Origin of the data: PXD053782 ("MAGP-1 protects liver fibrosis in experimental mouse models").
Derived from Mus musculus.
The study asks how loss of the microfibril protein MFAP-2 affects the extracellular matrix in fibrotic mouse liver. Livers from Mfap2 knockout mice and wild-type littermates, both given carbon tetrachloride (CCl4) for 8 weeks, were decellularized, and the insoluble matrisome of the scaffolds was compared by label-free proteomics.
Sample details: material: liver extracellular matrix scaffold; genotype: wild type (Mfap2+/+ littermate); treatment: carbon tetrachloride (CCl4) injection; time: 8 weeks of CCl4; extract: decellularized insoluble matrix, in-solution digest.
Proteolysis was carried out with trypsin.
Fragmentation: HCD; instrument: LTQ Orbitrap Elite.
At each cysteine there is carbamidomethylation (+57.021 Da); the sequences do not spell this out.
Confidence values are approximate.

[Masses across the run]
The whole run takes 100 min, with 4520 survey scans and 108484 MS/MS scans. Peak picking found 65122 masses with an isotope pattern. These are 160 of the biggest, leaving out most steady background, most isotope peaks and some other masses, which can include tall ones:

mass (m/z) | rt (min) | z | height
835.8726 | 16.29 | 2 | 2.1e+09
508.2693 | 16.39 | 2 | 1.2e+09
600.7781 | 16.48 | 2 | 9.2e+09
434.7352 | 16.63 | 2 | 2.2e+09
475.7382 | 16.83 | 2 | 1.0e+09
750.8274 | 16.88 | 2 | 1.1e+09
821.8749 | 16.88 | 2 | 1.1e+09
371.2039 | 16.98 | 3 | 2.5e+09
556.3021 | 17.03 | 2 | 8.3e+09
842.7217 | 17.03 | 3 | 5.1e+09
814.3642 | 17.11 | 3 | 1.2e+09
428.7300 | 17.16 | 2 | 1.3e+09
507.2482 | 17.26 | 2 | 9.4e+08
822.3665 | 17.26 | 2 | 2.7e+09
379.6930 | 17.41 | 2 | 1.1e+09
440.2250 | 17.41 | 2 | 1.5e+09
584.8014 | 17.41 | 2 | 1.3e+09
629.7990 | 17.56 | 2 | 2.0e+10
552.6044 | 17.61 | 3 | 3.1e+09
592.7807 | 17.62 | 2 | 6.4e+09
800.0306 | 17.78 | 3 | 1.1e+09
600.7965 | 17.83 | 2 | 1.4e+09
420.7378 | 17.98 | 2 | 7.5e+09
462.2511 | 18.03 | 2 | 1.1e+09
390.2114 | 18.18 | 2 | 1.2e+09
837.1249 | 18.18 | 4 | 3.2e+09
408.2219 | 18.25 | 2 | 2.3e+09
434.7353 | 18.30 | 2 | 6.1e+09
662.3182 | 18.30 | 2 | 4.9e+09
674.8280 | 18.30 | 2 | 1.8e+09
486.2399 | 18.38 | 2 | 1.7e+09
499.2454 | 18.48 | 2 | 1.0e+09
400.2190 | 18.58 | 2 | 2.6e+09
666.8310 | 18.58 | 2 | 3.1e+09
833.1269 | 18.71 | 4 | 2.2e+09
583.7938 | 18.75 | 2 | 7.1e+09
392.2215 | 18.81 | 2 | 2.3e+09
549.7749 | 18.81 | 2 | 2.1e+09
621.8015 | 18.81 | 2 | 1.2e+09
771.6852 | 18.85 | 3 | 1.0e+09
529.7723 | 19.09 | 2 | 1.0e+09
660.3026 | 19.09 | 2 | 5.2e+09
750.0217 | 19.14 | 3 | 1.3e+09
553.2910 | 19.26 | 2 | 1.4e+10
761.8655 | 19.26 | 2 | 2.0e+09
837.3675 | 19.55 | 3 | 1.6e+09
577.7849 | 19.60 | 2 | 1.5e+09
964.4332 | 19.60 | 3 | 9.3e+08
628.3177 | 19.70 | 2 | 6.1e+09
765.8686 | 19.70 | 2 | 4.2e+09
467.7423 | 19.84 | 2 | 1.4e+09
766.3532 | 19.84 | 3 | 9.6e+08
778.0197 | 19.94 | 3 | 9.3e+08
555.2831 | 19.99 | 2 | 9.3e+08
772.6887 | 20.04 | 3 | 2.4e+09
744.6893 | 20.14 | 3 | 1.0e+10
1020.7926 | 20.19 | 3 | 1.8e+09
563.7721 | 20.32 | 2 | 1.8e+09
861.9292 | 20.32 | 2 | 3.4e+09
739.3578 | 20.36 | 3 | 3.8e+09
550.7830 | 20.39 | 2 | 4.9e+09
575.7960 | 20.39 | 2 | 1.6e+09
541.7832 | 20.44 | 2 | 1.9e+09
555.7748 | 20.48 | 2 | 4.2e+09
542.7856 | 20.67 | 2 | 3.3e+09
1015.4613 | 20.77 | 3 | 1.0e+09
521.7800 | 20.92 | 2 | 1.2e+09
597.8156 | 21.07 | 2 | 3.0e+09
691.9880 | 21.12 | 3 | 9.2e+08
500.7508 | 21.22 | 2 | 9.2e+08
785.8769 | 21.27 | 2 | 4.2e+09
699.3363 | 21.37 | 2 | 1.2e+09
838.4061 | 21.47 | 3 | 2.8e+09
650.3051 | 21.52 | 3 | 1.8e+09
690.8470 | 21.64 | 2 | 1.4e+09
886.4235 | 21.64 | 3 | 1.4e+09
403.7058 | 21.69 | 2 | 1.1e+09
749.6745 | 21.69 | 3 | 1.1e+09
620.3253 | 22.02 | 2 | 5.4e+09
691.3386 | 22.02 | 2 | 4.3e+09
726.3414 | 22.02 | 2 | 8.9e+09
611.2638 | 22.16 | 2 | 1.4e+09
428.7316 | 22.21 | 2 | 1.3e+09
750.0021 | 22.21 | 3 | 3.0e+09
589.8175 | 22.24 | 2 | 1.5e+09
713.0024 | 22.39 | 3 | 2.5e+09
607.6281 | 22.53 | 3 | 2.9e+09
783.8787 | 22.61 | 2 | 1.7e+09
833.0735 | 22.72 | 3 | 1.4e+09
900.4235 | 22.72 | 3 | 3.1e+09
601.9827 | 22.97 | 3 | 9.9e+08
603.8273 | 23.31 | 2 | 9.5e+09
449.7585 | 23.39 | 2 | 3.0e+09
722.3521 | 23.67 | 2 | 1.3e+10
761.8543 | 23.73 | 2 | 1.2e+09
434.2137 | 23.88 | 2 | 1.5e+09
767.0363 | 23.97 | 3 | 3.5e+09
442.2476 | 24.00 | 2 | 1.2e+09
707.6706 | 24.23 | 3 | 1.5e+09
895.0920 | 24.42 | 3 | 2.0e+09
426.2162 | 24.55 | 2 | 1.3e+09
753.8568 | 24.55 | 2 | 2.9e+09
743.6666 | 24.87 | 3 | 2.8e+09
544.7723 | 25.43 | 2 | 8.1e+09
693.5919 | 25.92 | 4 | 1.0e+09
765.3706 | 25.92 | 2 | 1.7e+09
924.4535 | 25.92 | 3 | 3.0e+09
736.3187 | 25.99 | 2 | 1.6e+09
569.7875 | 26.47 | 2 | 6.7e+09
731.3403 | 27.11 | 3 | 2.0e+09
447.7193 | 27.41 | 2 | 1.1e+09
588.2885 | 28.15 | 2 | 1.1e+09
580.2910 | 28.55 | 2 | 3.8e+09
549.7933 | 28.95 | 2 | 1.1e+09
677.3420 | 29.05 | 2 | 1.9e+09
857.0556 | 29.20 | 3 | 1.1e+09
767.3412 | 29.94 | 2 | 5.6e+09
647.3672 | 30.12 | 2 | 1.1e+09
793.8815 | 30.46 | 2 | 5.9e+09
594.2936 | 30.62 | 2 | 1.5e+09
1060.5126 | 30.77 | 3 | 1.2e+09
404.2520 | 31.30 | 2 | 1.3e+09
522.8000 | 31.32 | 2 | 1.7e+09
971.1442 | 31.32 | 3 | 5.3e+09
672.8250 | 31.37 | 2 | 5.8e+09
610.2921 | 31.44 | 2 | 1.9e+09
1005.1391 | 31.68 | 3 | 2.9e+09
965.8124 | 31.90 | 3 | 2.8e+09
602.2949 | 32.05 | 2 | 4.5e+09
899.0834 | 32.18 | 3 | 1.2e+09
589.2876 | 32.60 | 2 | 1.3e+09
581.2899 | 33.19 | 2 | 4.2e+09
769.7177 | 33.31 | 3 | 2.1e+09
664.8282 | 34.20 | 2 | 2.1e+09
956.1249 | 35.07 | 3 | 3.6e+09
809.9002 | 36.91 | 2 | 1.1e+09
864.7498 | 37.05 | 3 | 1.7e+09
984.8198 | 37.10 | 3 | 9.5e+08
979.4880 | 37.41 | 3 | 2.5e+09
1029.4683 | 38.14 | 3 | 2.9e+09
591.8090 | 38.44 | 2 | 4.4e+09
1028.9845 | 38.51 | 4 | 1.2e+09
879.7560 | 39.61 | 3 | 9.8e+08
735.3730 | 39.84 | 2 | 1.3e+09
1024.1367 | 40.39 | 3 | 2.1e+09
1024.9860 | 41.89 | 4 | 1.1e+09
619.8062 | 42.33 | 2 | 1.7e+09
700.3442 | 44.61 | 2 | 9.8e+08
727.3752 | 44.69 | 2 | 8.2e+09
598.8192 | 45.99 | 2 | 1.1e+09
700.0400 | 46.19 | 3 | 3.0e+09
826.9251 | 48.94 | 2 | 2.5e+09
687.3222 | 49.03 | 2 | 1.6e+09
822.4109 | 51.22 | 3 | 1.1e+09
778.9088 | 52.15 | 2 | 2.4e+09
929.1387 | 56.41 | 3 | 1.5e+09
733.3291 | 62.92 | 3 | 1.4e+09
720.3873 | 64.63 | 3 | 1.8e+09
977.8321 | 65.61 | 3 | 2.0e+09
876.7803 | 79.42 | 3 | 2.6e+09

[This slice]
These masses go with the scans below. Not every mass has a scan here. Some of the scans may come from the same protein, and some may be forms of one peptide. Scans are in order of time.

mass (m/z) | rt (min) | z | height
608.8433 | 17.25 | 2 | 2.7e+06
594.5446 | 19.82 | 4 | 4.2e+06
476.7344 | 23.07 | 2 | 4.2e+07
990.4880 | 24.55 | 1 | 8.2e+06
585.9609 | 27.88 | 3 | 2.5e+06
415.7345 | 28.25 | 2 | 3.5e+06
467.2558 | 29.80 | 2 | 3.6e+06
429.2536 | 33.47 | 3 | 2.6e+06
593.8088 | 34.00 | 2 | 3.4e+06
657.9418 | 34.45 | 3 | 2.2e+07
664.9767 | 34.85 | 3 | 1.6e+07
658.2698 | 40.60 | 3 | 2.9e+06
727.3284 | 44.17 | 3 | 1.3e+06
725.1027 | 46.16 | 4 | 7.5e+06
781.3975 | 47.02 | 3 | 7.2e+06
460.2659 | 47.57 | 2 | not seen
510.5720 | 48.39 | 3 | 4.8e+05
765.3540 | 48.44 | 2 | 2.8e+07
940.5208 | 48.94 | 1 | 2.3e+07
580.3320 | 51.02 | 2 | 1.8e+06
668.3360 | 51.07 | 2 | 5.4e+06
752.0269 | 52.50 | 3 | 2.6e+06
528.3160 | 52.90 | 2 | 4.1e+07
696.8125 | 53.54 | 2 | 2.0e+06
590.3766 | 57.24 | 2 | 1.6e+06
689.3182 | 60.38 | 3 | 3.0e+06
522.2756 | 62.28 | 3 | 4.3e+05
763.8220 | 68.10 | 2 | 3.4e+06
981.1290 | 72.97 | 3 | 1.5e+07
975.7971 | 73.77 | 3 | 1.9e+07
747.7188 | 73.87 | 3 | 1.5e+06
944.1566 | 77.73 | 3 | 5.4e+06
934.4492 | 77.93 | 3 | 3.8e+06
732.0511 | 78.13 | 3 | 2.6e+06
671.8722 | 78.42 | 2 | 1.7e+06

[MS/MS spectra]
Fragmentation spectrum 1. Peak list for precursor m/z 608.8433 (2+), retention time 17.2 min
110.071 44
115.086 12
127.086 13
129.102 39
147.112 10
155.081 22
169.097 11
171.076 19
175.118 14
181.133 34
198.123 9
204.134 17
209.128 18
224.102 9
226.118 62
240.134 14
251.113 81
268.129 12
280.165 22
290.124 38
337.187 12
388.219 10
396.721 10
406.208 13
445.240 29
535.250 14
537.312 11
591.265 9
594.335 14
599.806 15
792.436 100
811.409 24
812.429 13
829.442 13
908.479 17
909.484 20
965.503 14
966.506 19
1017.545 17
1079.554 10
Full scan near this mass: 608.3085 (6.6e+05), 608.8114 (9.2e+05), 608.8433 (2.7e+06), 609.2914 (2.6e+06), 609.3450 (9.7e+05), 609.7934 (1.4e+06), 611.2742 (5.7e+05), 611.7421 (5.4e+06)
Leading candidate: KAPQPTGPPPAR [0.90]
Assignments: {"y_1": 175.118, "y_5": 537.312, "y_6": 594.335, "y_8": 792.436, "y_8++": 396.721, "y_10": 1017.545, "b_3-NH3": 280.165}

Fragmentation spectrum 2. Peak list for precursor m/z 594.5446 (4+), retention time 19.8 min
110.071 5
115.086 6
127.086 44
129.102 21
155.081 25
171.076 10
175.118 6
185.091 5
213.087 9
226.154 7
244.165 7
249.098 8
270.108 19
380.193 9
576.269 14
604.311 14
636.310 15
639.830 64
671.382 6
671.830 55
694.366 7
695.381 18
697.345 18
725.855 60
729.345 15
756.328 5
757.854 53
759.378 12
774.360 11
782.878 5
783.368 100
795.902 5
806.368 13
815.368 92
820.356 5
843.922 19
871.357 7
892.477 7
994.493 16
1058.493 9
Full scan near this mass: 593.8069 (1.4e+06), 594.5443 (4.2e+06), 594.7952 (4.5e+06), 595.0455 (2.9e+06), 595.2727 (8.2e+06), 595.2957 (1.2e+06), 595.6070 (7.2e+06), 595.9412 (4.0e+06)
Leading candidate: GSSGGSGAKPSDTASEATRPATLNR [0.60]
Assignments: {"y_1": 175.118, "y_6": 671.382, "y_13++": 694.366, "y_16++": 843.922}

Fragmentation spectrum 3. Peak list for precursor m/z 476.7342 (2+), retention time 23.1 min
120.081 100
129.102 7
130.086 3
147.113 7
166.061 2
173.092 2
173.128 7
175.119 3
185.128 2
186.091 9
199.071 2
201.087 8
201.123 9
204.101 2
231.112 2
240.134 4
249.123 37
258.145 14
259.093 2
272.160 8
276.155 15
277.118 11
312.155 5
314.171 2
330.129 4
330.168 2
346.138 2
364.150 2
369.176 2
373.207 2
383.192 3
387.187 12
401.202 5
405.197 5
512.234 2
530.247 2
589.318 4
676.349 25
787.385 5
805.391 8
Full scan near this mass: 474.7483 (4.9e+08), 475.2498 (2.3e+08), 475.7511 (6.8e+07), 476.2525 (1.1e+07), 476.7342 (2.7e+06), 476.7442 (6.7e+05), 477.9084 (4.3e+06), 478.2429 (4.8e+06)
Leading candidate: FESLAEEK [0.99]
Assignments: {"y_1": 147.113, "y_2": 276.155, "y_3": 405.197, "y_5": 589.318, "y_6": 676.349, "y_7": 805.391, "b_2": 277.118, "b_3": 364.150, "y_1-H2O": 129.102, "y_1-NH3": 130.086, "y_2-H2O": 258.145, "y_3-H2O": 387.187, "y_6-NH3++": 330.168, "y_7-H2O": 787.385, "b_3-H2O": 346.138, "a_2": 249.123, "AE-CO internal": 173.092, "SL-CO internal": 173.128, "LA internal": 185.128, "AE internal": 201.087, "SL internal": 201.123, "EE internal": 259.093, "SLA internal": 272.160, "LAE internal": 314.171, "AEE internal": 330.129, "ESLA internal": 401.202, "imm. F": 120.081}

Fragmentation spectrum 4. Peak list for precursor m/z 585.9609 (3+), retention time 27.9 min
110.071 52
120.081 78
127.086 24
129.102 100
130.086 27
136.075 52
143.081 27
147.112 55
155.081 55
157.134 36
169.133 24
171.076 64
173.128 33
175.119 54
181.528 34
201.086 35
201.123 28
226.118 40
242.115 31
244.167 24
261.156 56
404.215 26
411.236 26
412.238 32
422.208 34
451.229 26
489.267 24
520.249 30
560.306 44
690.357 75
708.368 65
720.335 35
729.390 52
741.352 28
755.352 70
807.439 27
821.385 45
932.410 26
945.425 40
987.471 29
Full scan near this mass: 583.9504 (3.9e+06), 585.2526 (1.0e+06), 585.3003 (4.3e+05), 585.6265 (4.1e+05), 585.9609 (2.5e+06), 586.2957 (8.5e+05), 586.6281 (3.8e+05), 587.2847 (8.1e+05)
Leading candidate: EALHSIGVQTCAEVNK [0.99]
Assignments: {"y_1": 147.112, "y_2": 261.156, "y_4": 489.267, "y_5": 560.306, "y_6": 720.335, "y_7": 821.385, "b_2": 201.086, "b_4": 451.229, "b_4++": 226.118, "b_7": 708.368, "b_8": 807.439, "y_1-H2O": 129.102, "y_1-NH3": 130.086, "y_8-NH3": 932.410, "b_5-H2O": 520.249, "b_7-H2O": 690.357, "SI-CO internal": 173.128, "SI internal": 201.123, "imm. H": 110.071}

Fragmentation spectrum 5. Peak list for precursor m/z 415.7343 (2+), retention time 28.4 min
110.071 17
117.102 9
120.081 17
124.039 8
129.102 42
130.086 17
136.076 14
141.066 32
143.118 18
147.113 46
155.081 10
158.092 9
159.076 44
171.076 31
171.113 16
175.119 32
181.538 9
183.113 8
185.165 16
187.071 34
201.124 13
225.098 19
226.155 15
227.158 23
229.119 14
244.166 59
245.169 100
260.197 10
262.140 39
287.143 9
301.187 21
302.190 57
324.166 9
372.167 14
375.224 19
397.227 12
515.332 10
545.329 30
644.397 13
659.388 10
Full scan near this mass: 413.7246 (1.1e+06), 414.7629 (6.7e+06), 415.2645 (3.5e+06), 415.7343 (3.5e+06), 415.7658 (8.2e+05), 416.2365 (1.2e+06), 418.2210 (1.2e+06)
Leading candidate: GEVGLLDK [0.98]
Assignments: {"y_1": 147.113, "y_2": 262.140, "y_3": 375.224, "y_5": 545.329, "y_6": 644.397, "b_2": 187.071, "y_1-H2O": 129.102, "y_1-NH3": 130.086, "a_2": 159.076}

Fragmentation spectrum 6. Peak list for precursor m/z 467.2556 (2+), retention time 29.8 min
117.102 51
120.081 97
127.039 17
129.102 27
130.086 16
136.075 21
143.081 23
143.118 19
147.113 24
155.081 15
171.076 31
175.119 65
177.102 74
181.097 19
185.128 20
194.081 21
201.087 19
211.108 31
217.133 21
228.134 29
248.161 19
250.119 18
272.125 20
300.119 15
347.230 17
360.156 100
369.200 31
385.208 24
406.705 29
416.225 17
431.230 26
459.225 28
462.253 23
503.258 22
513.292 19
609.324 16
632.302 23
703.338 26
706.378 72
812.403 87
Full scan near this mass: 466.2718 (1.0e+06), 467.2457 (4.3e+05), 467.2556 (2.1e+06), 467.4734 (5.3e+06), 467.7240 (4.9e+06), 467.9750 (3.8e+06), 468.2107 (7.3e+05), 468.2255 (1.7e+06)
Leading candidate: NLPFDVTK [0.99]
Assignments: {"y_1": 147.113, "y_2": 248.161, "y_3": 347.230, "y_4": 462.253, "y_5": 609.324, "y_6": 706.378, "b_2": 228.134, "y_1-H2O": 129.102, "y_1-NH3": 130.086, "b_2-NH3": 211.108, "PFD internal": 360.156, "PFDV internal": 459.225, "imm. F": 120.081}

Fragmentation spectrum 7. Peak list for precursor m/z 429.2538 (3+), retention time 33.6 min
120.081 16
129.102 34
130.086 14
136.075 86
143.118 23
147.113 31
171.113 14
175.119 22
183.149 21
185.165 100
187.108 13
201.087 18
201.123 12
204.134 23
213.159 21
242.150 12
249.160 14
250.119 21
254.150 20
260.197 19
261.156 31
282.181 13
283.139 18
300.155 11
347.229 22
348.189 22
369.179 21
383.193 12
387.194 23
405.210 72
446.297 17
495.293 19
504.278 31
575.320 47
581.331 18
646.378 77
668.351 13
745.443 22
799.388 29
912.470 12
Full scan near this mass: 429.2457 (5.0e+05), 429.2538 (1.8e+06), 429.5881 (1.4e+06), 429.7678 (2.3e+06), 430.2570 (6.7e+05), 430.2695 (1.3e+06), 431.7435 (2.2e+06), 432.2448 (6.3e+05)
Leading candidate: VLQATVVAVGSGGK [0.99]
Assignments: {"y_1": 147.113, "y_2": 204.134, "y_3": 261.156, "y_4": 348.189, "y_5": 405.210, "y_6": 504.278, "y_7": 575.320, "b_2": 213.159, "y_1-H2O": 129.102, "y_1-NH3": 130.086, "y_2-NH3": 187.108, "y_5-H2O": 387.194, "b_5-H2O": 495.293, "a_2": 185.165, "VA-CO internal": 143.118, "VA internal": 171.113, "TV internal": 201.123, "LQ internal": 242.150}

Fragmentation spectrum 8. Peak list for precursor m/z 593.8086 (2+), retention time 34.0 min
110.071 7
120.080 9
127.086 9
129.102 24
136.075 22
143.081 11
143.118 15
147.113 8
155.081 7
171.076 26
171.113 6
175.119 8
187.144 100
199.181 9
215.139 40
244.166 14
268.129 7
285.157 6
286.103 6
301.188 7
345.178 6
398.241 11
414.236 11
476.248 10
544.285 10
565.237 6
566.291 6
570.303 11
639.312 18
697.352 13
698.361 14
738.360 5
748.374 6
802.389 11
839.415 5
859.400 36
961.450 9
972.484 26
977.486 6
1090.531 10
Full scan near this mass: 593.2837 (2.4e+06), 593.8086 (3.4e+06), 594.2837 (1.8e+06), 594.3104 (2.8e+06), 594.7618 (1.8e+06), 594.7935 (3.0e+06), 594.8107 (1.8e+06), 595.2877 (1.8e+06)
Leading candidate: TLLGYYNQSK [0.95]
Assignments: {"y_1": 147.113, "y_4": 476.248, "y_5": 639.312, "y_7": 859.400, "y_8": 972.484, "b_2": 215.139, "y_1-H2O": 129.102, "y_3-NH3": 345.178, "a_2": 187.144, "LG-CO internal": 143.118, "LG internal": 171.113, "imm. Y": 136.075}

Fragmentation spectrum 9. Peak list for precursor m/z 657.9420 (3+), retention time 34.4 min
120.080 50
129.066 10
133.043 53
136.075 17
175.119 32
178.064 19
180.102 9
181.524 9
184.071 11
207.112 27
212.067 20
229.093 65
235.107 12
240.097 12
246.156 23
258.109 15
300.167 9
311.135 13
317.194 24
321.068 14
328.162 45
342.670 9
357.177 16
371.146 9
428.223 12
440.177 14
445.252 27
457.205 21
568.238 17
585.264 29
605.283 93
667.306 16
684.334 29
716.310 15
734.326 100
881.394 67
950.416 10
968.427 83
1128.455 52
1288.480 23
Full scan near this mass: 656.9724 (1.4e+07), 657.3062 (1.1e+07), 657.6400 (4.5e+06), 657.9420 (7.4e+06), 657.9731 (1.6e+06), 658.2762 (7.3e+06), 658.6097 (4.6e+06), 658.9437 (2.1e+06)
Leading candidate: NNVEQVCCSFECQAAR [0.99]
Assignments: {"y_1": 175.119, "y_2": 246.156, "y_3": 317.194, "y_4": 445.252, "y_5": 605.283, "y_6": 734.326, "y_7": 881.394, "y_8": 968.427, "y_9": 1128.455, "y_10": 1288.480, "b_2": 229.093, "b_3": 328.162, "b_4": 457.205, "b_5": 585.264, "b_6": 684.334, "y_4-NH3": 428.223, "y_6-H2O": 716.310, "y_8-H2O": 950.416, "b_2-NH3": 212.067, "b_3-NH3": 311.135, "b_4-NH3": 440.177, "b_5-NH3": 568.238, "b_6-NH3": 667.306, "a_3": 300.167, "SF-CO internal": 207.112, "SF internal": 235.107, "EQ-H2O internal": 240.097, "EQ internal": 258.109, "CC internal": 321.068, "VEQ internal": 357.177, "imm. F": 120.080, "imm. C(cam)": 133.043}

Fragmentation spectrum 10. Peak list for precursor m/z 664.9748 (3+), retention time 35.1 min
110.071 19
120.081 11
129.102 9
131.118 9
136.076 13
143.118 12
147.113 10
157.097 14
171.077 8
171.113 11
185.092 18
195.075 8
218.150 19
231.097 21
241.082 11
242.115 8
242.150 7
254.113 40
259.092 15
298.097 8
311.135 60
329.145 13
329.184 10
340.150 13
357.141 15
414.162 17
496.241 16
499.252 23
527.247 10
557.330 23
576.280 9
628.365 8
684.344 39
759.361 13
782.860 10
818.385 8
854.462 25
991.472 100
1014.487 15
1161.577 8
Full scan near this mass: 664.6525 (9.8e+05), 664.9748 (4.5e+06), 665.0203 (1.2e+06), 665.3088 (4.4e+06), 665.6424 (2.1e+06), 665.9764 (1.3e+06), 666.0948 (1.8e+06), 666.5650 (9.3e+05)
Leading candidate: EEVASYYHCPEAPLEAK [0.99]
Assignments: {"y_1": 147.113, "y_2": 218.150, "y_5": 557.330, "y_6": 628.365, "y_8": 854.462, "y_9": 1014.487, "y_10++": 576.280, "y_13++": 782.860, "y_14++": 818.385, "b_2": 259.092, "y_1-H2O": 129.102, "y_3-H2O": 329.184, "b_2-H2O": 241.082, "b_3-H2O": 340.150, "a_2": 231.097, "imm. H": 110.071, "imm. Y": 136.076}

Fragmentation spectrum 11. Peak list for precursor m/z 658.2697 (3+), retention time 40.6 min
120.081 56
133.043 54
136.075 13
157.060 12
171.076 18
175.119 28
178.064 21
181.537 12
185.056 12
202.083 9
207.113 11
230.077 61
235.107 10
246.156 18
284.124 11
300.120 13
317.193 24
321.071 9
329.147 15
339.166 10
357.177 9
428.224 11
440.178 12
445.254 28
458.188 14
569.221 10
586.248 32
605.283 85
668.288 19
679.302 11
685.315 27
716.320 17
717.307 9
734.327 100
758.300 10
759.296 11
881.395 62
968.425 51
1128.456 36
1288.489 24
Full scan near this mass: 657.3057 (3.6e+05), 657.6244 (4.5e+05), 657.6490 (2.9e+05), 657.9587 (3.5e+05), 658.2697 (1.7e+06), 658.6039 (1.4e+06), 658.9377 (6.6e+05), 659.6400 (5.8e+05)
Leading candidate: NN(+0.98)VEQVCCSFECQAAR [0.50]; else N(+0.98)NVEQVCCSFECQAAR [0.50]
Assignments (top candidate): {"y_1": 175.119, "y_2": 246.156, "y_3": 317.193, "y_4": 445.254, "y_5": 605.283, "y_6": 734.327, "y_7": 881.395, "y_8": 968.425, "y_9": 1128.456, "y_10": 1288.489, "b_2": 230.077, "b_3": 329.147, "b_4": 458.188, "b_5": 586.248, "b_6": 685.315, "y_4-NH3": 428.224, "y_6-H2O": 716.320, "b_4-H2O": 440.178, "b_5-NH3": 569.221, "b_6-NH3": 668.288, "a_2": 202.083, "SF-CO internal": 207.113, "SF internal": 235.107, "CC internal": 321.071, "VEQ-H2O internal": 339.166, "VEQ internal": 357.177, "imm. F": 120.081, "imm. C(cam)": 133.043}

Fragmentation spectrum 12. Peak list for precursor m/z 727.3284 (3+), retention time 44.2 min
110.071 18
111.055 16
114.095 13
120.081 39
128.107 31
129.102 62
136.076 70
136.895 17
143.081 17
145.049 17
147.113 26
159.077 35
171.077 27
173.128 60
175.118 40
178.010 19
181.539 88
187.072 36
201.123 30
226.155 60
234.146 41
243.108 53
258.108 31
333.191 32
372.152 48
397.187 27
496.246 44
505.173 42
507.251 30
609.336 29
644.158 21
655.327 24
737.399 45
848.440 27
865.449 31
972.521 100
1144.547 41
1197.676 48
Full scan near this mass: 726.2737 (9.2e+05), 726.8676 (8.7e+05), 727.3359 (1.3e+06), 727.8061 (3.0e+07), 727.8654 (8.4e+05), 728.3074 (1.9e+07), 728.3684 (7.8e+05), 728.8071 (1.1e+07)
Leading candidate: NQEYICTQDYQQLYGTR [0.99]
Assignments: {"y_1": 175.118, "y_3": 333.191, "y_4": 496.246, "y_5": 609.336, "y_6": 737.399, "y_7": 865.449, "b_2": 243.108, "b_3": 372.152, "y_7-NH3": 848.440, "CTQD internal": 505.173, "imm. Y": 136.076}

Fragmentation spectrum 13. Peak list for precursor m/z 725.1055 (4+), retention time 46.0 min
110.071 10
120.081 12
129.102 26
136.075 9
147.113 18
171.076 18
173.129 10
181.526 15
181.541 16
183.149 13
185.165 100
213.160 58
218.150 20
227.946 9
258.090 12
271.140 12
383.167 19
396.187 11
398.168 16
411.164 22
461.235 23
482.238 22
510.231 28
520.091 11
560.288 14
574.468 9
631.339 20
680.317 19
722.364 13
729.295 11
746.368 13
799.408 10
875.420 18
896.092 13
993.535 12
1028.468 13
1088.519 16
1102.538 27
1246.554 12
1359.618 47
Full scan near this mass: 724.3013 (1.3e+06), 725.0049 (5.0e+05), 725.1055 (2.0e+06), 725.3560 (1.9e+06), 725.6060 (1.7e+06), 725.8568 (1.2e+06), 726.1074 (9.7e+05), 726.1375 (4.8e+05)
Leading candidate: IVVTDGHPLEGYKEPCGGLEDAVNEAK [0.90]
Assignments: {"y_1": 147.113, "y_2": 218.150, "y_4": 461.235, "y_6": 631.339, "y_7": 746.368, "y_8": 875.420, "y_11": 1102.538, "y_13": 1359.618, "y_13++": 680.317, "y_20++": 1088.519, "b_2": 213.160, "y_1-H2O": 129.102, "a_2": 185.165, "PC internal": 258.090, "TDGH internal": 411.164, "imm. H": 110.071, "imm. Y": 136.075}

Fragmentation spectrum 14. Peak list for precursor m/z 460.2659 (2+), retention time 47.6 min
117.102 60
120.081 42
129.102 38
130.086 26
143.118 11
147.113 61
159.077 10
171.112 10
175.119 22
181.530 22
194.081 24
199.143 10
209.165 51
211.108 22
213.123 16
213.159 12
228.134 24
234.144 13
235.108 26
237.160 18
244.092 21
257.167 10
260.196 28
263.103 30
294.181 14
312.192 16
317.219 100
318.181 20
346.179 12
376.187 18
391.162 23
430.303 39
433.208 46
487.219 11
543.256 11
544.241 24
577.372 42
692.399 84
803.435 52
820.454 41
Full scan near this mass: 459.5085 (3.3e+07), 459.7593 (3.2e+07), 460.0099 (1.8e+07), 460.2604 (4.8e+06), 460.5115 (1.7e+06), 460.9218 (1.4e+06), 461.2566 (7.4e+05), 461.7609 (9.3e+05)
Leading candidate: VQDFLGLK [0.99]
Assignments: {"y_1": 147.113, "y_2": 260.196, "y_3": 317.219, "y_4": 430.303, "y_5": 577.372, "y_6": 692.399, "y_7": 820.454, "b_2": 228.134, "y_1-H2O": 129.102, "y_1-NH3": 130.086, "y_7-NH3": 803.435, "b_2-NH3": 211.108, "LG-CO internal": 143.118, "LG internal": 171.112, "DF-CO internal": 235.108, "QD internal": 244.092, "DF internal": 263.103, "FLG internal": 318.181, "DFL internal": 376.187, "QDF internal": 391.162, "DFLG internal": 433.208, "imm. F": 120.081}

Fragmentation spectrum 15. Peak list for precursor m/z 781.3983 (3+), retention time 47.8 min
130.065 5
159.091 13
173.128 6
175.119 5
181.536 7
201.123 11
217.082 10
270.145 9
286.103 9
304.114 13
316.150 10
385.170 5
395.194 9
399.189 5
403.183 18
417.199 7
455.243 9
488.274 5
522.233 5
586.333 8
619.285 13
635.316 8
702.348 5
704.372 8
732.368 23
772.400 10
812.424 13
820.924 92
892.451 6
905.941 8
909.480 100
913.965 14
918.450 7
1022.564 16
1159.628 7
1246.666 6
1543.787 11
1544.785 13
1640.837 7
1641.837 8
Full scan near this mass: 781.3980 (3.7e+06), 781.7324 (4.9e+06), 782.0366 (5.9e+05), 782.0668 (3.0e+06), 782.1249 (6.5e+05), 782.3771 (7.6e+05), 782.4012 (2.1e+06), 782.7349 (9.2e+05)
Leading candidate: ISSEVWPPAESHLPPESQPVR [0.99]
Assignments: {"y_1": 175.119, "y_5": 586.333, "y_7": 812.424, "y_8": 909.480, "y_8++": 455.243, "y_9": 1022.564, "y_10": 1159.628, "y_11": 1246.666, "y_14": 1543.787, "y_14++": 772.400, "y_15": 1640.837, "y_15++": 820.924, "y_16++": 913.965, "b_2": 201.123, "b_4": 417.199, "b_6": 702.348, "y_8-NH3": 892.451, "b_3-H2O": 270.145, "b_4-H2O": 399.189, "a_2": 173.128, "SE internal": 217.082, "SSE-H2O internal": 286.103, "SSE internal": 304.114, "SEV internal": 316.150, "PAES internal": 385.170, "PPAE internal": 395.194, "SSEV internal": 403.183, "PAESH internal": 522.233, "PPAESH internal": 619.285, "PAESHL internal": 635.316, "imm. W": 159.091, "y_14 13C": 1544.785, "y_15 13C": 1641.837}

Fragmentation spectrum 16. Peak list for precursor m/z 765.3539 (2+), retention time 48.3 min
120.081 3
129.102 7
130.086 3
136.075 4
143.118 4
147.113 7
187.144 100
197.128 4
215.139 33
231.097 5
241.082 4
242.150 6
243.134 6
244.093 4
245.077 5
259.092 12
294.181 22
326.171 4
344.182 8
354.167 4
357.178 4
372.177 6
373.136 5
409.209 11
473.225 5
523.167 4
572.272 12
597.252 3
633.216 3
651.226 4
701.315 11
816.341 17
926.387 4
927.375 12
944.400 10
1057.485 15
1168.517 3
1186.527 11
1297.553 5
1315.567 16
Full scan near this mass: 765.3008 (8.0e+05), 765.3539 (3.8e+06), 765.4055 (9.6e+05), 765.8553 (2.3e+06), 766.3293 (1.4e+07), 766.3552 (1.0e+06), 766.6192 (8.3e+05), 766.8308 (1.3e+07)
Leading candidate: TLEELQDEYDFK [0.99]
Assignments: {"y_1": 147.113, "y_2": 294.181, "y_3": 409.209, "y_4": 572.272, "y_5": 701.315, "y_6": 816.341, "y_7": 944.400, "y_8": 1057.485, "y_9": 1186.527, "y_10": 1315.567, "b_2": 215.139, "b_3": 344.182, "b_4": 473.225, "y_1-H2O": 129.102, "y_1-NH3": 130.086, "y_7-H2O": 926.387, "y_7-NH3": 927.375, "y_9-H2O": 1168.517, "y_10-H2O": 1297.553, "b_2-H2O": 197.128, "b_3-H2O": 326.171, "a_2": 187.144, "EE-CO internal": 231.097, "EE-H2O internal": 241.082, "LQ internal": 242.150, "LE internal": 243.134, "QD internal": 244.093, "DE internal": 245.077, "EE internal": 259.092, "LEE-H2O internal": 354.167, "LQD internal": 357.178, "LEE internal": 372.177, "QDE internal": 373.136, "DEYD internal": 523.167, "imm. F": 120.081, "imm. Y": 136.075}

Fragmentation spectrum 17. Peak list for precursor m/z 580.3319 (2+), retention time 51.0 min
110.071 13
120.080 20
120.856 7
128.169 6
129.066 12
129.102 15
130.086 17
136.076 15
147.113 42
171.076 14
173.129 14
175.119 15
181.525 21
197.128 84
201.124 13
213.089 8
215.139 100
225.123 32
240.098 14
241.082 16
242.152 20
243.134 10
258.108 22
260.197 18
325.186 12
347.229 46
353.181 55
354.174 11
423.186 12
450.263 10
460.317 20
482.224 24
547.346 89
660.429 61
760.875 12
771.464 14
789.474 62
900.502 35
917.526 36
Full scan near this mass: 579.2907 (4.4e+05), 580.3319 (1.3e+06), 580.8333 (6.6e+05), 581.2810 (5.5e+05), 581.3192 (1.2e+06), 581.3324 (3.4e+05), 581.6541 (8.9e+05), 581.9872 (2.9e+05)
Leading candidate: ELQELSLSIK [0.99]
Assignments: {"y_1": 147.113, "y_2": 260.197, "y_3": 347.229, "y_4": 460.317, "y_5": 547.346, "y_6": 660.429, "y_7": 789.474, "y_8": 917.526, "b_2": 243.134, "y_1-H2O": 129.102, "y_1-NH3": 130.086, "y_7-H2O": 771.464, "y_8-NH3": 900.502, "y_8-H2O++": 450.263, "b_2-H2O": 225.123, "b_3-H2O": 353.181, "b_4-H2O": 482.224, "a_2": 215.139, "LS-CO internal": 173.129, "LS internal": 201.124, "QE-H2O internal": 240.098, "LQ internal": 242.152, "QE internal": 258.108}

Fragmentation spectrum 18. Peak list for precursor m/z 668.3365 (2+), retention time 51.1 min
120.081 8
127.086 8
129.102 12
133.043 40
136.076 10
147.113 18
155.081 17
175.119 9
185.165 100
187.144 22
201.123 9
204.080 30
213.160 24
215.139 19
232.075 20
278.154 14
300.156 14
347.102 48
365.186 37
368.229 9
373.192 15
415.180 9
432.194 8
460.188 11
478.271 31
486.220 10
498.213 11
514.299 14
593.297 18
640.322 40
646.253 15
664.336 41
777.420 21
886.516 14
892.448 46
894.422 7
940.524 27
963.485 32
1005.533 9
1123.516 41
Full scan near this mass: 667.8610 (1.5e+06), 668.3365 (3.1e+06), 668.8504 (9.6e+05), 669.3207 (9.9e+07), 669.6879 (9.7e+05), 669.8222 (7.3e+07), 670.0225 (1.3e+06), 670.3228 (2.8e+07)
Leading candidate: LVCADIADISMK [0.99]
Assignments: {"y_1": 147.113, "y_2": 278.154, "y_3": 365.186, "y_4": 478.271, "y_5": 593.297, "y_6": 664.336, "y_7": 777.420, "y_8": 892.448, "y_9": 963.485, "y_10": 1123.516, "b_2": 213.160, "b_3": 373.192, "y_1-H2O": 129.102, "a_2": 185.165, "IS internal": 201.123, "CA-CO internal": 204.080, "CA internal": 232.075, "ADI internal": 300.156, "CAD internal": 347.102, "CADI internal": 460.188, "imm. C(cam)": 133.043}

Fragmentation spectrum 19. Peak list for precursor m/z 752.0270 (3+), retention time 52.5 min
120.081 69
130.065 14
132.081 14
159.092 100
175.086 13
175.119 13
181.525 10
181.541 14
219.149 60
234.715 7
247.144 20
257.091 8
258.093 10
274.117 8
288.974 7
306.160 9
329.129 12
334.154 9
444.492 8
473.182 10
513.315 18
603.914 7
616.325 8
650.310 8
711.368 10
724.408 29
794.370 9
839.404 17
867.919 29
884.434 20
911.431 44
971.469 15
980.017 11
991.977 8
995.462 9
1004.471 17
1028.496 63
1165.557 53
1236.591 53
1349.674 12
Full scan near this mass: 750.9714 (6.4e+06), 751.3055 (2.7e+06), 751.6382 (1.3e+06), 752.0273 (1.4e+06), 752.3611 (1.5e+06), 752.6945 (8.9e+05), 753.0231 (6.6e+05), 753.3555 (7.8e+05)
Leading candidate: VFWSGPCALAHGSCPNPIQR [0.99]
Assignments: {"y_1": 175.119, "y_4": 513.315, "y_6": 724.408, "y_7": 884.434, "y_8": 971.469, "y_9": 1028.496, "y_10": 1165.557, "y_11": 1236.591, "y_12": 1349.674, "y_15++": 839.404, "y_16++": 867.919, "y_17++": 911.431, "y_18++": 1004.471, "b_2": 247.144, "y_18-H2O++": 995.462, "a_2": 219.149, "PC internal": 258.093, "WS internal": 274.117, "FW-CO internal": 306.160, "PCA internal": 329.129, "FW internal": 334.154, "PCALAH internal": 650.310, "imm. F": 120.081, "imm. W": 159.092}

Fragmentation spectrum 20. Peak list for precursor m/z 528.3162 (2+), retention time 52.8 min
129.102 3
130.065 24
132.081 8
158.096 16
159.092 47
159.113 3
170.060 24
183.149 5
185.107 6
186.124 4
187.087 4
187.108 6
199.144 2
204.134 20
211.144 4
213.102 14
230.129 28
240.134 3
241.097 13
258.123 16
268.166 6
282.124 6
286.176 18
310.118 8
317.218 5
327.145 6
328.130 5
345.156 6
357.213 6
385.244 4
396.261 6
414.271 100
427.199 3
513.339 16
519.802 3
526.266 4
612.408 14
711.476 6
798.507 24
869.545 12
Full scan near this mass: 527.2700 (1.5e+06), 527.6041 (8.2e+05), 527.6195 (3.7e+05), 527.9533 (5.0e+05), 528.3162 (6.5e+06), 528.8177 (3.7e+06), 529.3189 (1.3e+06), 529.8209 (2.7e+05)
Leading candidate: WASVVVPLGK [0.99]
Assignments: {"y_2": 204.134, "y_3": 317.218, "y_4": 414.271, "y_5": 513.339, "y_6": 612.408, "y_7": 711.476, "y_8": 798.507, "y_9": 869.545, "b_2": 258.123, "b_3": 345.156, "y_1-H2O": 129.102, "y_2-H2O": 186.124, "y_2-NH3": 187.108, "y_4-H2O": 396.261, "b_3-H2O": 327.145, "a_2": 230.129, "precursor-NH3++": 519.802, "PL-CO internal": 183.149, "VV internal": 199.144, "PL internal": 211.144, "PLG internal": 268.166, "SVV internal": 286.176, "ASVV internal": 357.213, "SVVV internal": 385.244, "imm. W": 159.092}

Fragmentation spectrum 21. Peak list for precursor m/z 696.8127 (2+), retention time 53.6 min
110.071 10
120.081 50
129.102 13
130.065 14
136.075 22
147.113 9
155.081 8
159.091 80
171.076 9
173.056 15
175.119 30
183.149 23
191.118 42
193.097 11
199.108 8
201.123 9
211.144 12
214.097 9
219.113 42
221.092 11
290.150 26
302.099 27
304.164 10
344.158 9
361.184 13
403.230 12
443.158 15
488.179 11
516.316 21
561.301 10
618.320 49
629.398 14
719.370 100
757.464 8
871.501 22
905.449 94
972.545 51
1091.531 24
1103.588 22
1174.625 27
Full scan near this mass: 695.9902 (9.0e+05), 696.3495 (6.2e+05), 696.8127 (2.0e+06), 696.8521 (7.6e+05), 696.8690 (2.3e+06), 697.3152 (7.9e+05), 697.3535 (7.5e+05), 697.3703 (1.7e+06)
Leading candidate: DGEWWTGSIGER [0.99]
Assignments: {"y_1": 175.119, "y_2": 304.164, "y_3": 361.184, "y_5": 561.301, "y_6": 618.320, "y_7": 719.370, "y_8": 905.449, "y_9": 1091.531, "b_2": 173.056, "b_3": 302.099, "b_4": 488.179, "y_3-NH3": 344.158, "SI internal": 201.123, "imm. W": 159.091}
Looks chimeric with: AFAMTNQILVER (2+, m/z 696.87): b_2 219.113, b_3 290.150, y_3 403.230, y_4 516.316, y_5 629.398, y_7 871.501, y_8 972.545, y_9 1103.588, y_10 1174.625

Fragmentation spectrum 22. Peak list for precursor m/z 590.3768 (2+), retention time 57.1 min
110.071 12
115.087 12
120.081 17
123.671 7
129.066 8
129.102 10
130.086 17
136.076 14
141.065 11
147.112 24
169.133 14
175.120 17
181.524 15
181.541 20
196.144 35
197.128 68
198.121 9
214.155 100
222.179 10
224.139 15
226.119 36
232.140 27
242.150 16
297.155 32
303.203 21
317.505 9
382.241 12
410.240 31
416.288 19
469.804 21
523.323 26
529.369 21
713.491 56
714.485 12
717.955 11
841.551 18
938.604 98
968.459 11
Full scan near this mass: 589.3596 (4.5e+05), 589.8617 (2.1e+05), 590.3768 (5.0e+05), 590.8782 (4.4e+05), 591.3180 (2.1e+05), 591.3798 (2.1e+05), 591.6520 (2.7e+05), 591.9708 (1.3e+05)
Leading candidate: QLPQAIIIGVK [0.99]
Assignments: {"y_1": 147.112, "y_3": 303.203, "y_4": 416.288, "y_5": 529.369, "y_7": 713.491, "y_8": 841.551, "y_9": 938.604, "y_9++": 469.804, "b_2": 242.150, "y_1-H2O": 129.102, "y_1-NH3": 130.086, "b_2-H2O": 224.139, "a_2": 214.155, "PQ internal": 226.119, "PQA internal": 297.155, "LPQA internal": 410.240, "PQAII internal": 523.323}

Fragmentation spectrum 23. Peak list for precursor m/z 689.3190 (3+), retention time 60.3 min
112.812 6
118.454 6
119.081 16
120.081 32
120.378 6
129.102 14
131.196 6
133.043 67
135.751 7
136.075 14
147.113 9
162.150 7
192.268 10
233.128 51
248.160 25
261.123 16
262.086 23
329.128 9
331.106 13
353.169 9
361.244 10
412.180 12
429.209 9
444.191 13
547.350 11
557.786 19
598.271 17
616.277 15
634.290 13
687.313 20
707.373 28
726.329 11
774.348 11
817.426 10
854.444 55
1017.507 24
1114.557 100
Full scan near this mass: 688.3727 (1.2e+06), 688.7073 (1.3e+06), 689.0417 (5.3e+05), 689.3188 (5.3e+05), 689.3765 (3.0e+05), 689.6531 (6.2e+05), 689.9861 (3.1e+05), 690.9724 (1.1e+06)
Leading candidate: TCSLTAASCPYFCSVLTK [0.99]
Assignments: {"y_1": 147.113, "y_2": 248.160, "y_3": 361.244, "y_5": 547.350, "y_6": 707.373, "y_7": 854.444, "y_8": 1017.507, "y_9": 1114.557, "y_9++": 557.786, "b_2": 262.086, "b_6": 634.290, "y_1-H2O": 129.102, "b_3-H2O": 331.106, "b_4-H2O": 444.191, "b_6-H2O": 616.277, "b_7-H2O": 687.313, "b_8-H2O": 774.348, "PY-CO internal": 233.128, "PY internal": 261.123, "imm. F": 120.081, "imm. C(cam)": 133.043, "imm. Y": 136.075}

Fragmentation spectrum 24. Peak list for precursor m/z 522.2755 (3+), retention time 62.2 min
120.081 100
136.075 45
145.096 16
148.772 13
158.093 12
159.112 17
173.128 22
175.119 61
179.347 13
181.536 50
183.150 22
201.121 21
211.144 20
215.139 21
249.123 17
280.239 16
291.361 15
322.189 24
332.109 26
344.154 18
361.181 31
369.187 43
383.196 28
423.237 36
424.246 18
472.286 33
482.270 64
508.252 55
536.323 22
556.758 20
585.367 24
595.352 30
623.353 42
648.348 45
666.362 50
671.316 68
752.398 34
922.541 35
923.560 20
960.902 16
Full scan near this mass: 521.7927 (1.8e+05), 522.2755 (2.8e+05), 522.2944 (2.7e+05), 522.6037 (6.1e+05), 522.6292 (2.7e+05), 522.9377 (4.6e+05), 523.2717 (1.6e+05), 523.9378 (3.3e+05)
Leading candidate: RPDIPSFESLTFR [0.99]
Assignments: {"y_1": 175.119, "y_2": 322.189, "y_3": 423.237, "y_4": 536.323, "y_5": 623.353, "y_6": 752.398, "b_3": 369.187, "b_4": 482.270, "b_6": 666.362, "y_1-NH3": 158.093, "b_6-H2O": 648.348, "IP-CO internal": 183.150, "IP internal": 211.144, "LT internal": 215.139, "TF internal": 249.123, "imm. F": 120.081}

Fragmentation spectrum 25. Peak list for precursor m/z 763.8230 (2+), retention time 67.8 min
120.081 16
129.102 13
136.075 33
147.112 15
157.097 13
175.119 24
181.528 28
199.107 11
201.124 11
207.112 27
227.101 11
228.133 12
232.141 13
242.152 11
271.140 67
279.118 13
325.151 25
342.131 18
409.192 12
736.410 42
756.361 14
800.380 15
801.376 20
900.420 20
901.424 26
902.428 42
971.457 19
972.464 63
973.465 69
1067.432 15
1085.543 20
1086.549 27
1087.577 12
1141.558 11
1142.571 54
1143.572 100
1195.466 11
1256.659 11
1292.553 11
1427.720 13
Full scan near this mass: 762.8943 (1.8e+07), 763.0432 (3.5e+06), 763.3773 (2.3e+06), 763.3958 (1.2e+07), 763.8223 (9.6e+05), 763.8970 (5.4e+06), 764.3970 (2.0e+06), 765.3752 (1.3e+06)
Leading candidate: AYPEDFYTMMMK [0.90]
Assignments: {"y_1": 147.112, "y_3": 409.192, "y_9": 1195.466, "y_10": 1292.553, "y_1-H2O": 129.102, "a_2": 207.112, "imm. F": 120.081, "imm. Y": 136.075}
Looks chimeric with: VGNLGLATSFFNER (2+, m/z 762.89): b_2 157.097, y_1 175.119, b_3 271.140, y_7 900.420, y_8 971.457, y_10 1141.558

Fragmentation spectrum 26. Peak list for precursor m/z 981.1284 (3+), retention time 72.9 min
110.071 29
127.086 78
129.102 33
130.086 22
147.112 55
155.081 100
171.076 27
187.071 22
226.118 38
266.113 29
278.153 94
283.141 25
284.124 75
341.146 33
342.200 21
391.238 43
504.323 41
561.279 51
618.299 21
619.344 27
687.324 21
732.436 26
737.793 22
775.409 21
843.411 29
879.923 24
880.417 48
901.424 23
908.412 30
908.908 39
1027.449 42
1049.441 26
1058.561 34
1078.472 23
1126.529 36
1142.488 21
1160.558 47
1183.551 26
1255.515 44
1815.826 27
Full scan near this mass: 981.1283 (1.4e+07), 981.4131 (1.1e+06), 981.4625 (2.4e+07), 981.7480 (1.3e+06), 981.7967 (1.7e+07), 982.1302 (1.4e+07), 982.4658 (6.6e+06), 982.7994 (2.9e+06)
Leading candidate: GPEGPQGPP(+15.99)GHVGPP(+15.99)GP(+15.99)DECEILDIIMK [0.15]; else GPEGPQGPP(+15.99)GHVGP(+15.99)P(+15.99)GPDECEILDIIMK [0.15]
Assignments (top candidate): {"y_1": 147.112, "y_2": 278.153, "y_3": 391.238, "y_4": 504.323, "y_5": 619.344, "y_6": 732.436, "y_15++": 879.923, "y_16": 1815.826, "b_2": 155.081, "b_3": 284.124, "b_4": 341.146, "b_11": 1027.449, "b_12": 1126.529, "b_13": 1183.551, "y_1-H2O": 129.102, "y_1-NH3": 130.086, "b_3-H2O": 266.113, "a_2": 127.086, "P(+15.99)G internal": 171.076, "EG internal": 187.071, "PQ internal": 226.118, "GPQ internal": 283.141, "ILD internal": 342.200, "PP(+15.99)GHVG internal": 561.279, "imm. H": 110.071}

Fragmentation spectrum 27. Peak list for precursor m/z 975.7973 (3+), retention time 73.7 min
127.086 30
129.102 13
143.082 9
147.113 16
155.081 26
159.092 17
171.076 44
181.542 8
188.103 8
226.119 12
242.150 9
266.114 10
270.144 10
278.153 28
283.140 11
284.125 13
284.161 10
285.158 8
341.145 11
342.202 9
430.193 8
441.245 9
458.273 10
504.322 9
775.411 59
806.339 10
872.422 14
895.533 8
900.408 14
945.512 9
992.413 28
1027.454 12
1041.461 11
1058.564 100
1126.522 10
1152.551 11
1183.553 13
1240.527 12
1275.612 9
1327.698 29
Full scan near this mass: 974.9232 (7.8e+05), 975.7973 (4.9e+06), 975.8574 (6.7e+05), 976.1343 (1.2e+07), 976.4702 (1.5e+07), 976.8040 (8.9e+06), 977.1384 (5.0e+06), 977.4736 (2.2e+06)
Leading candidate: GPEGPQGPP(+15.99)GHVGPP(+15.99)GPDECEILDIIMK [0.30]
Assignments: {"y_1": 147.113, "y_2": 278.153, "y_4": 504.322, "b_2": 155.081, "b_3": 284.125, "b_4": 341.145, "b_11": 1027.454, "b_12": 1126.522, "b_13": 1183.553, "y_1-H2O": 129.102, "b_3-H2O": 266.114, "a_2": 127.086, "GPQ internal": 283.140, "ILD internal": 342.202}

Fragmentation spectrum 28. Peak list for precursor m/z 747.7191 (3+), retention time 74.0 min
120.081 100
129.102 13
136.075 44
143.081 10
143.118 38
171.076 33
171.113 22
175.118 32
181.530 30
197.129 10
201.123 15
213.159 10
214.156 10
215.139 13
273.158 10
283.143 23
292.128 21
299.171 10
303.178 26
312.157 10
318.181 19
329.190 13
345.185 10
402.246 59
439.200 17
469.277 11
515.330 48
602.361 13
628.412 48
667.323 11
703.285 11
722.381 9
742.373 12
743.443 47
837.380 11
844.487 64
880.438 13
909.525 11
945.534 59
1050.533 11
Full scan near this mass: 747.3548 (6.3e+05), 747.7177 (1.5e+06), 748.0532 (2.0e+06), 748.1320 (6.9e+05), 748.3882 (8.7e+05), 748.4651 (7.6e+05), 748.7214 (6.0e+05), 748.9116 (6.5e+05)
Leading candidate: GIFYQIDSGSDLTTDLIVQR [0.99]
Assignments: {"y_1": 175.118, "y_2": 303.178, "y_3": 402.246, "y_4": 515.330, "y_5": 628.412, "y_6": 743.443, "y_7": 844.487, "y_8": 945.534, "b_2": 171.113, "b_3": 318.181, "b_6": 722.381, "a_2": 143.118, "LT-H2O internal": 197.129, "IV internal": 213.159, "LT internal": 215.139, "YQ internal": 292.128, "FYQ internal": 439.200, "imm. F": 120.081, "imm. Y": 136.075}

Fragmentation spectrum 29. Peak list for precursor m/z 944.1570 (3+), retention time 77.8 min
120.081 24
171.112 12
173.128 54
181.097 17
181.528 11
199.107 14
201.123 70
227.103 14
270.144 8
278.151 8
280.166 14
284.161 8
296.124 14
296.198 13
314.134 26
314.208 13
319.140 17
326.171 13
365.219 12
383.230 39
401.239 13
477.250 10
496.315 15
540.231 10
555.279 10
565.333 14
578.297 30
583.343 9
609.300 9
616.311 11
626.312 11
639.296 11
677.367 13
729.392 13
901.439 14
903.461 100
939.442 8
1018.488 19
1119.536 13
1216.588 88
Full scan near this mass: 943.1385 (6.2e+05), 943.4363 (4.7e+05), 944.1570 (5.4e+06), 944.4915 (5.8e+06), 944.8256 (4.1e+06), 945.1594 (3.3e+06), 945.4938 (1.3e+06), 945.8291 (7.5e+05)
Leading candidate: TVISLSIGDPTVFGNLPTDPEVTQAMK [0.90]
Assignments: {"y_2": 278.151, "y_4": 477.250, "y_5": 578.297, "y_6": 677.367, "y_8": 903.461, "y_9": 1018.488, "y_10": 1119.536, "y_11": 1216.588, "b_2": 201.123, "b_3": 314.208, "b_4": 401.239, "b_3-H2O": 296.198, "b_4-H2O": 383.230, "b_5-H2O": 496.315, "b_6-H2O": 583.343, "a_2": 173.128, "IG internal": 171.112, "PT-H2O internal": 181.097, "PT internal": 199.107, "PE internal": 227.103, "DPT-H2O internal": 296.124, "DPT internal": 314.134, "FGN internal": 319.140, "PEV internal": 326.171, "PTDPE internal": 540.231, "PEVTQ internal": 555.279, "PTVFGN internal": 616.311, "PEVTQA internal": 626.312, "PTDPEV internal": 639.296, "imm. F": 120.081}

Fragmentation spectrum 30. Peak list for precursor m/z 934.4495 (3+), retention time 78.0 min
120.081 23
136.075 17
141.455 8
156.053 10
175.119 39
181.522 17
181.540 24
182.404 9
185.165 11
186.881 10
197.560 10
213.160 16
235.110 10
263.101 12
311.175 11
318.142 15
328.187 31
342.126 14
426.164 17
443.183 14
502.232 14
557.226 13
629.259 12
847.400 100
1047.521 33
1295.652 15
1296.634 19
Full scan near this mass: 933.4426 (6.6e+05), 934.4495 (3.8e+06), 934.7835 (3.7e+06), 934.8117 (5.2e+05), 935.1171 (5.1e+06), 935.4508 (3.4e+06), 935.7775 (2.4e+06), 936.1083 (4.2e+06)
Leading candidate: IVDFYPEDTNALQTFSIPTMEVDR [0.90]
Assignments: {"y_1": 175.119, "y_7": 847.400, "y_9": 1047.521, "b_2": 213.160, "b_3": 328.187, "a_2": 185.165, "FS internal": 235.110, "DF internal": 263.101, "DFY internal": 426.164, "PEDTN internal": 557.226, "imm. F": 120.081, "imm. Y": 136.075}

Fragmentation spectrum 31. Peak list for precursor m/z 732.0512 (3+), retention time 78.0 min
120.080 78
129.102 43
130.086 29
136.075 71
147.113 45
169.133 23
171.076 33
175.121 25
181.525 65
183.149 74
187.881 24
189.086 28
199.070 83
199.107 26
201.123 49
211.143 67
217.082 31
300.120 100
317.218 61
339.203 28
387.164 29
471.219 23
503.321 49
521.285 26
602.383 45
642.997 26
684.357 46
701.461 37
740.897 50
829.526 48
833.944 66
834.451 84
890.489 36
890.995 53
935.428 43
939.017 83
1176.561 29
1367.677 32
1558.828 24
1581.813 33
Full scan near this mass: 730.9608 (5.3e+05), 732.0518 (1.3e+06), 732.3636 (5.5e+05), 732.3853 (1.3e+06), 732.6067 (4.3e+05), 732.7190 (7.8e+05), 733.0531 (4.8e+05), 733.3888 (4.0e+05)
Leading candidate: DTTPLSVLCGADIQVVSVGIK plus a sodium ion in place of a proton (+21.982 Da), site not determined [0.90]
Assignments: {"y_1": 147.113, "y_3": 317.218, "y_5": 503.321, "y_6": 602.383, "y_7": 701.461, "y_8": 829.526, "y_13": 1367.677, "y_13++": 684.357, "y_14++": 740.897, "y_16++": 833.944, "y_17++": 890.489, "y_18++": 939.017, "b_2": 217.082, "y_1-H2O": 129.102, "y_1-NH3": 130.086, "b_2-H2O": 199.070, "b_3-H2O": 300.120, "a_2": 189.086, "PL-CO internal": 183.149, "TP internal": 199.107, "LS internal": 201.123, "PL internal": 211.143, "y_16++ 13C": 834.451, "y_17++ 13C": 890.995}

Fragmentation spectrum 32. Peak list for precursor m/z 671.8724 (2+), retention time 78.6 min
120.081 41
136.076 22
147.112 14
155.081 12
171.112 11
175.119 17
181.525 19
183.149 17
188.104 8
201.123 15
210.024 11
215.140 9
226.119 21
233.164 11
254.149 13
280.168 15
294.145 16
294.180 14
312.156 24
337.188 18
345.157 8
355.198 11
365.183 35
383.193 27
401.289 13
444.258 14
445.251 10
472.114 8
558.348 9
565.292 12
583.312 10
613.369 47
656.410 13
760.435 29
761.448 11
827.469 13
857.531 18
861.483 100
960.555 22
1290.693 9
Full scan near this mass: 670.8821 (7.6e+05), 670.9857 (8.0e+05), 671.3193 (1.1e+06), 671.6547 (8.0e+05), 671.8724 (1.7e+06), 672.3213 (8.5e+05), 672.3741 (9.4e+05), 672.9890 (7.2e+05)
Leading candidate: ELS(-18.01)AVTFPDIIR [0.60]; else E(-18.01)LSAVTFPDIIR [0.30]
Assignments (top candidate): {"y_1": 175.119, "y_3": 401.289, "y_5": 613.369, "y_6": 760.435, "y_7": 861.483, "y_8": 960.555, "b_3": 312.156, "b_4": 383.193, "b_6": 583.312, "b_3-H2O": 294.145, "b_4-H2O": 365.183, "b_6-H2O": 565.292, "a_2": 215.140, "a_4": 355.198, "AV internal": 171.112, "VT internal": 201.123, "LS(-18.01)A internal": 254.149, "imm. F": 120.081}

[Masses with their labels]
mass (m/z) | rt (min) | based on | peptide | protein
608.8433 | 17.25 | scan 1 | KAPQPTGPPPAR | Eif4g1
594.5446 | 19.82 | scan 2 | GSSGGSGAKPSDTASEATRPATLNR (uncertain) | Eif4g1, if the peptide is right
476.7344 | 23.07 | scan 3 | FESLAEEK | Hcls1
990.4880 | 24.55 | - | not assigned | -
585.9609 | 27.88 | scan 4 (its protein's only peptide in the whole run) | EALHSIGVQTCAEVNK | Tcp11l2 (rests on one peptide)
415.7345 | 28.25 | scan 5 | GEVGLLDK | Pipox
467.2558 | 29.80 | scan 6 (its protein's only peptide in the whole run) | NLPFDVTK | Rbm12b1 (or a close relative) (rests on one peptide)
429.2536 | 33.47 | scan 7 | VLQATVVAVGSGGK | Hspe1
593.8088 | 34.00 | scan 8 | TLLGYYNQSK | H2-K1
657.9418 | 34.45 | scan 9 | NNVEQVCCSFECQAAR | Col6a1
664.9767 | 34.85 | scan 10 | EEVASYYHCPEAPLEAK | Tat
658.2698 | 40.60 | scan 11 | NN(+0.98)VEQVCCSFECQAAR (site uncertain) | Col6a1
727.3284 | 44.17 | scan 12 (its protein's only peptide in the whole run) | NQEYICTQDYQQLYGTR | Ablim3 (rests on one peptide)
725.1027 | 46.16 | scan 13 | IVVTDGHPLEGYKEPCGGLEDAVNEAK | Col6a1
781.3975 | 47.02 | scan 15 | ISSEVWPPAESHLPPESQPVR | Hcls1
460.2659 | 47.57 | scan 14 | VQDFLGLK | Hs3st3a1 (or a close relative)
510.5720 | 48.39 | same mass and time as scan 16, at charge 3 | TLEELQDEYDFK | Stat1
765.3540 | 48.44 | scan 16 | TLEELQDEYDFK | Stat1
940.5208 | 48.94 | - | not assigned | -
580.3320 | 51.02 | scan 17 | ELQELSLSIK | Ufl1
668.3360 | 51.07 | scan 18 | LVCADIADISMK | Rnmt
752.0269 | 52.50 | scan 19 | VFWSGPCALAHGSCPNPIQR | Irf5
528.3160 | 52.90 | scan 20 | WASVVVPLGK | H2-K1 (or a close relative)
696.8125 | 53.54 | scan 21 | DGEWWTGSIGER | Itsn2
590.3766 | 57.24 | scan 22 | QLPQAIIIGVK | Hs3st3a1 (or a close relative)
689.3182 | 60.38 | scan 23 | TCSLTAASCPYFCSVLTK | Rnh1
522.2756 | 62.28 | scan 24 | RPDIPSFESLTFR | Hs3st3a1 (or a close relative)
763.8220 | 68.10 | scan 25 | AYPEDFYTMMMK | Pipox
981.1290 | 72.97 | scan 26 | GPEGPQGPP(+15.99)GHVGPP(+15.99)GP(+15.99)DECEILDIIMK (only a guess) | Col6a1, if the peptide is right
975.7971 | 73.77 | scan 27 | GPEGPQGPP(+15.99)GHVGPP(+15.99)GPDECEILDIIMK (only a guess) | Col6a1, if the peptide is right
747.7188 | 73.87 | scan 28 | GIFYQIDSGSDLTTDLIVQR | Pcyt2
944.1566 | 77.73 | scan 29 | TVISLSIGDPTVFGNLPTDPEVTQAMK | Tat
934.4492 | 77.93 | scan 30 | IVDFYPEDTNALQTFSIPTMEVDR | Nr2c2ap
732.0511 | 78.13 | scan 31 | DTTPLSVLCGADIQVVSVGIK and a sodium ion in place of a proton (+21.982 Da), position not fixed by the fragments | Col6a1
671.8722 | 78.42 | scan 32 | ELS(-18.01)AVTFPDIIR (site uncertain) | Stat1

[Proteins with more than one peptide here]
- Scans 3 and 15: 2 peptides of Hematopoietic lineage cell-specific protein (Hcls1, P49710). These scans cover residues 242-249 and 298-318 of its 486 residues.
- Scans 5 and 25: 2 peptides of Peroxisomal sarcosine oxidase (Pipox, Q9D826). These scans cover residues 58-69 and 137-144 of its 390 residues.
- Scans 8 and 20: 2 peptides of H-2 class I histocompatibility antigen, K-B alpha chain (H2-K1, P01901). These scans cover residues 101-110 and 265-274 of its 369 residues. 1 of the peptides could also come from a close relative.
- Scans 9, 11, 13 and 31: 3 peptides of Collagen alpha-1(VI) chain (Col6a1, Q04857). These scans cover residues 153-179, 240-255 and 736-756 of its 1025 residues. Scans 26 and 27 may belong here too.
- Scans 10 and 29: 2 peptides of Tyrosine aminotransferase (Tat, Q8QZR1). These scans cover residues 72-98 and 120-136 of its 454 residues.
- Scans 14, 22 and 24: 3 peptides of Heparan sulfate glucosamine 3-O-sulfotransferase 3A1 (Hs3st3a1, Q8BKN6). These scans cover residues 138-148, 247-259 and 313-320 of its 393 residues. Each could also come from a close relative.
- Scans 16 and 32: 2 peptides of Signal transducer and activator of transcription 1 (Stat1, P42225). These scans cover residues 162-173 and 638-649 of its 749 residues.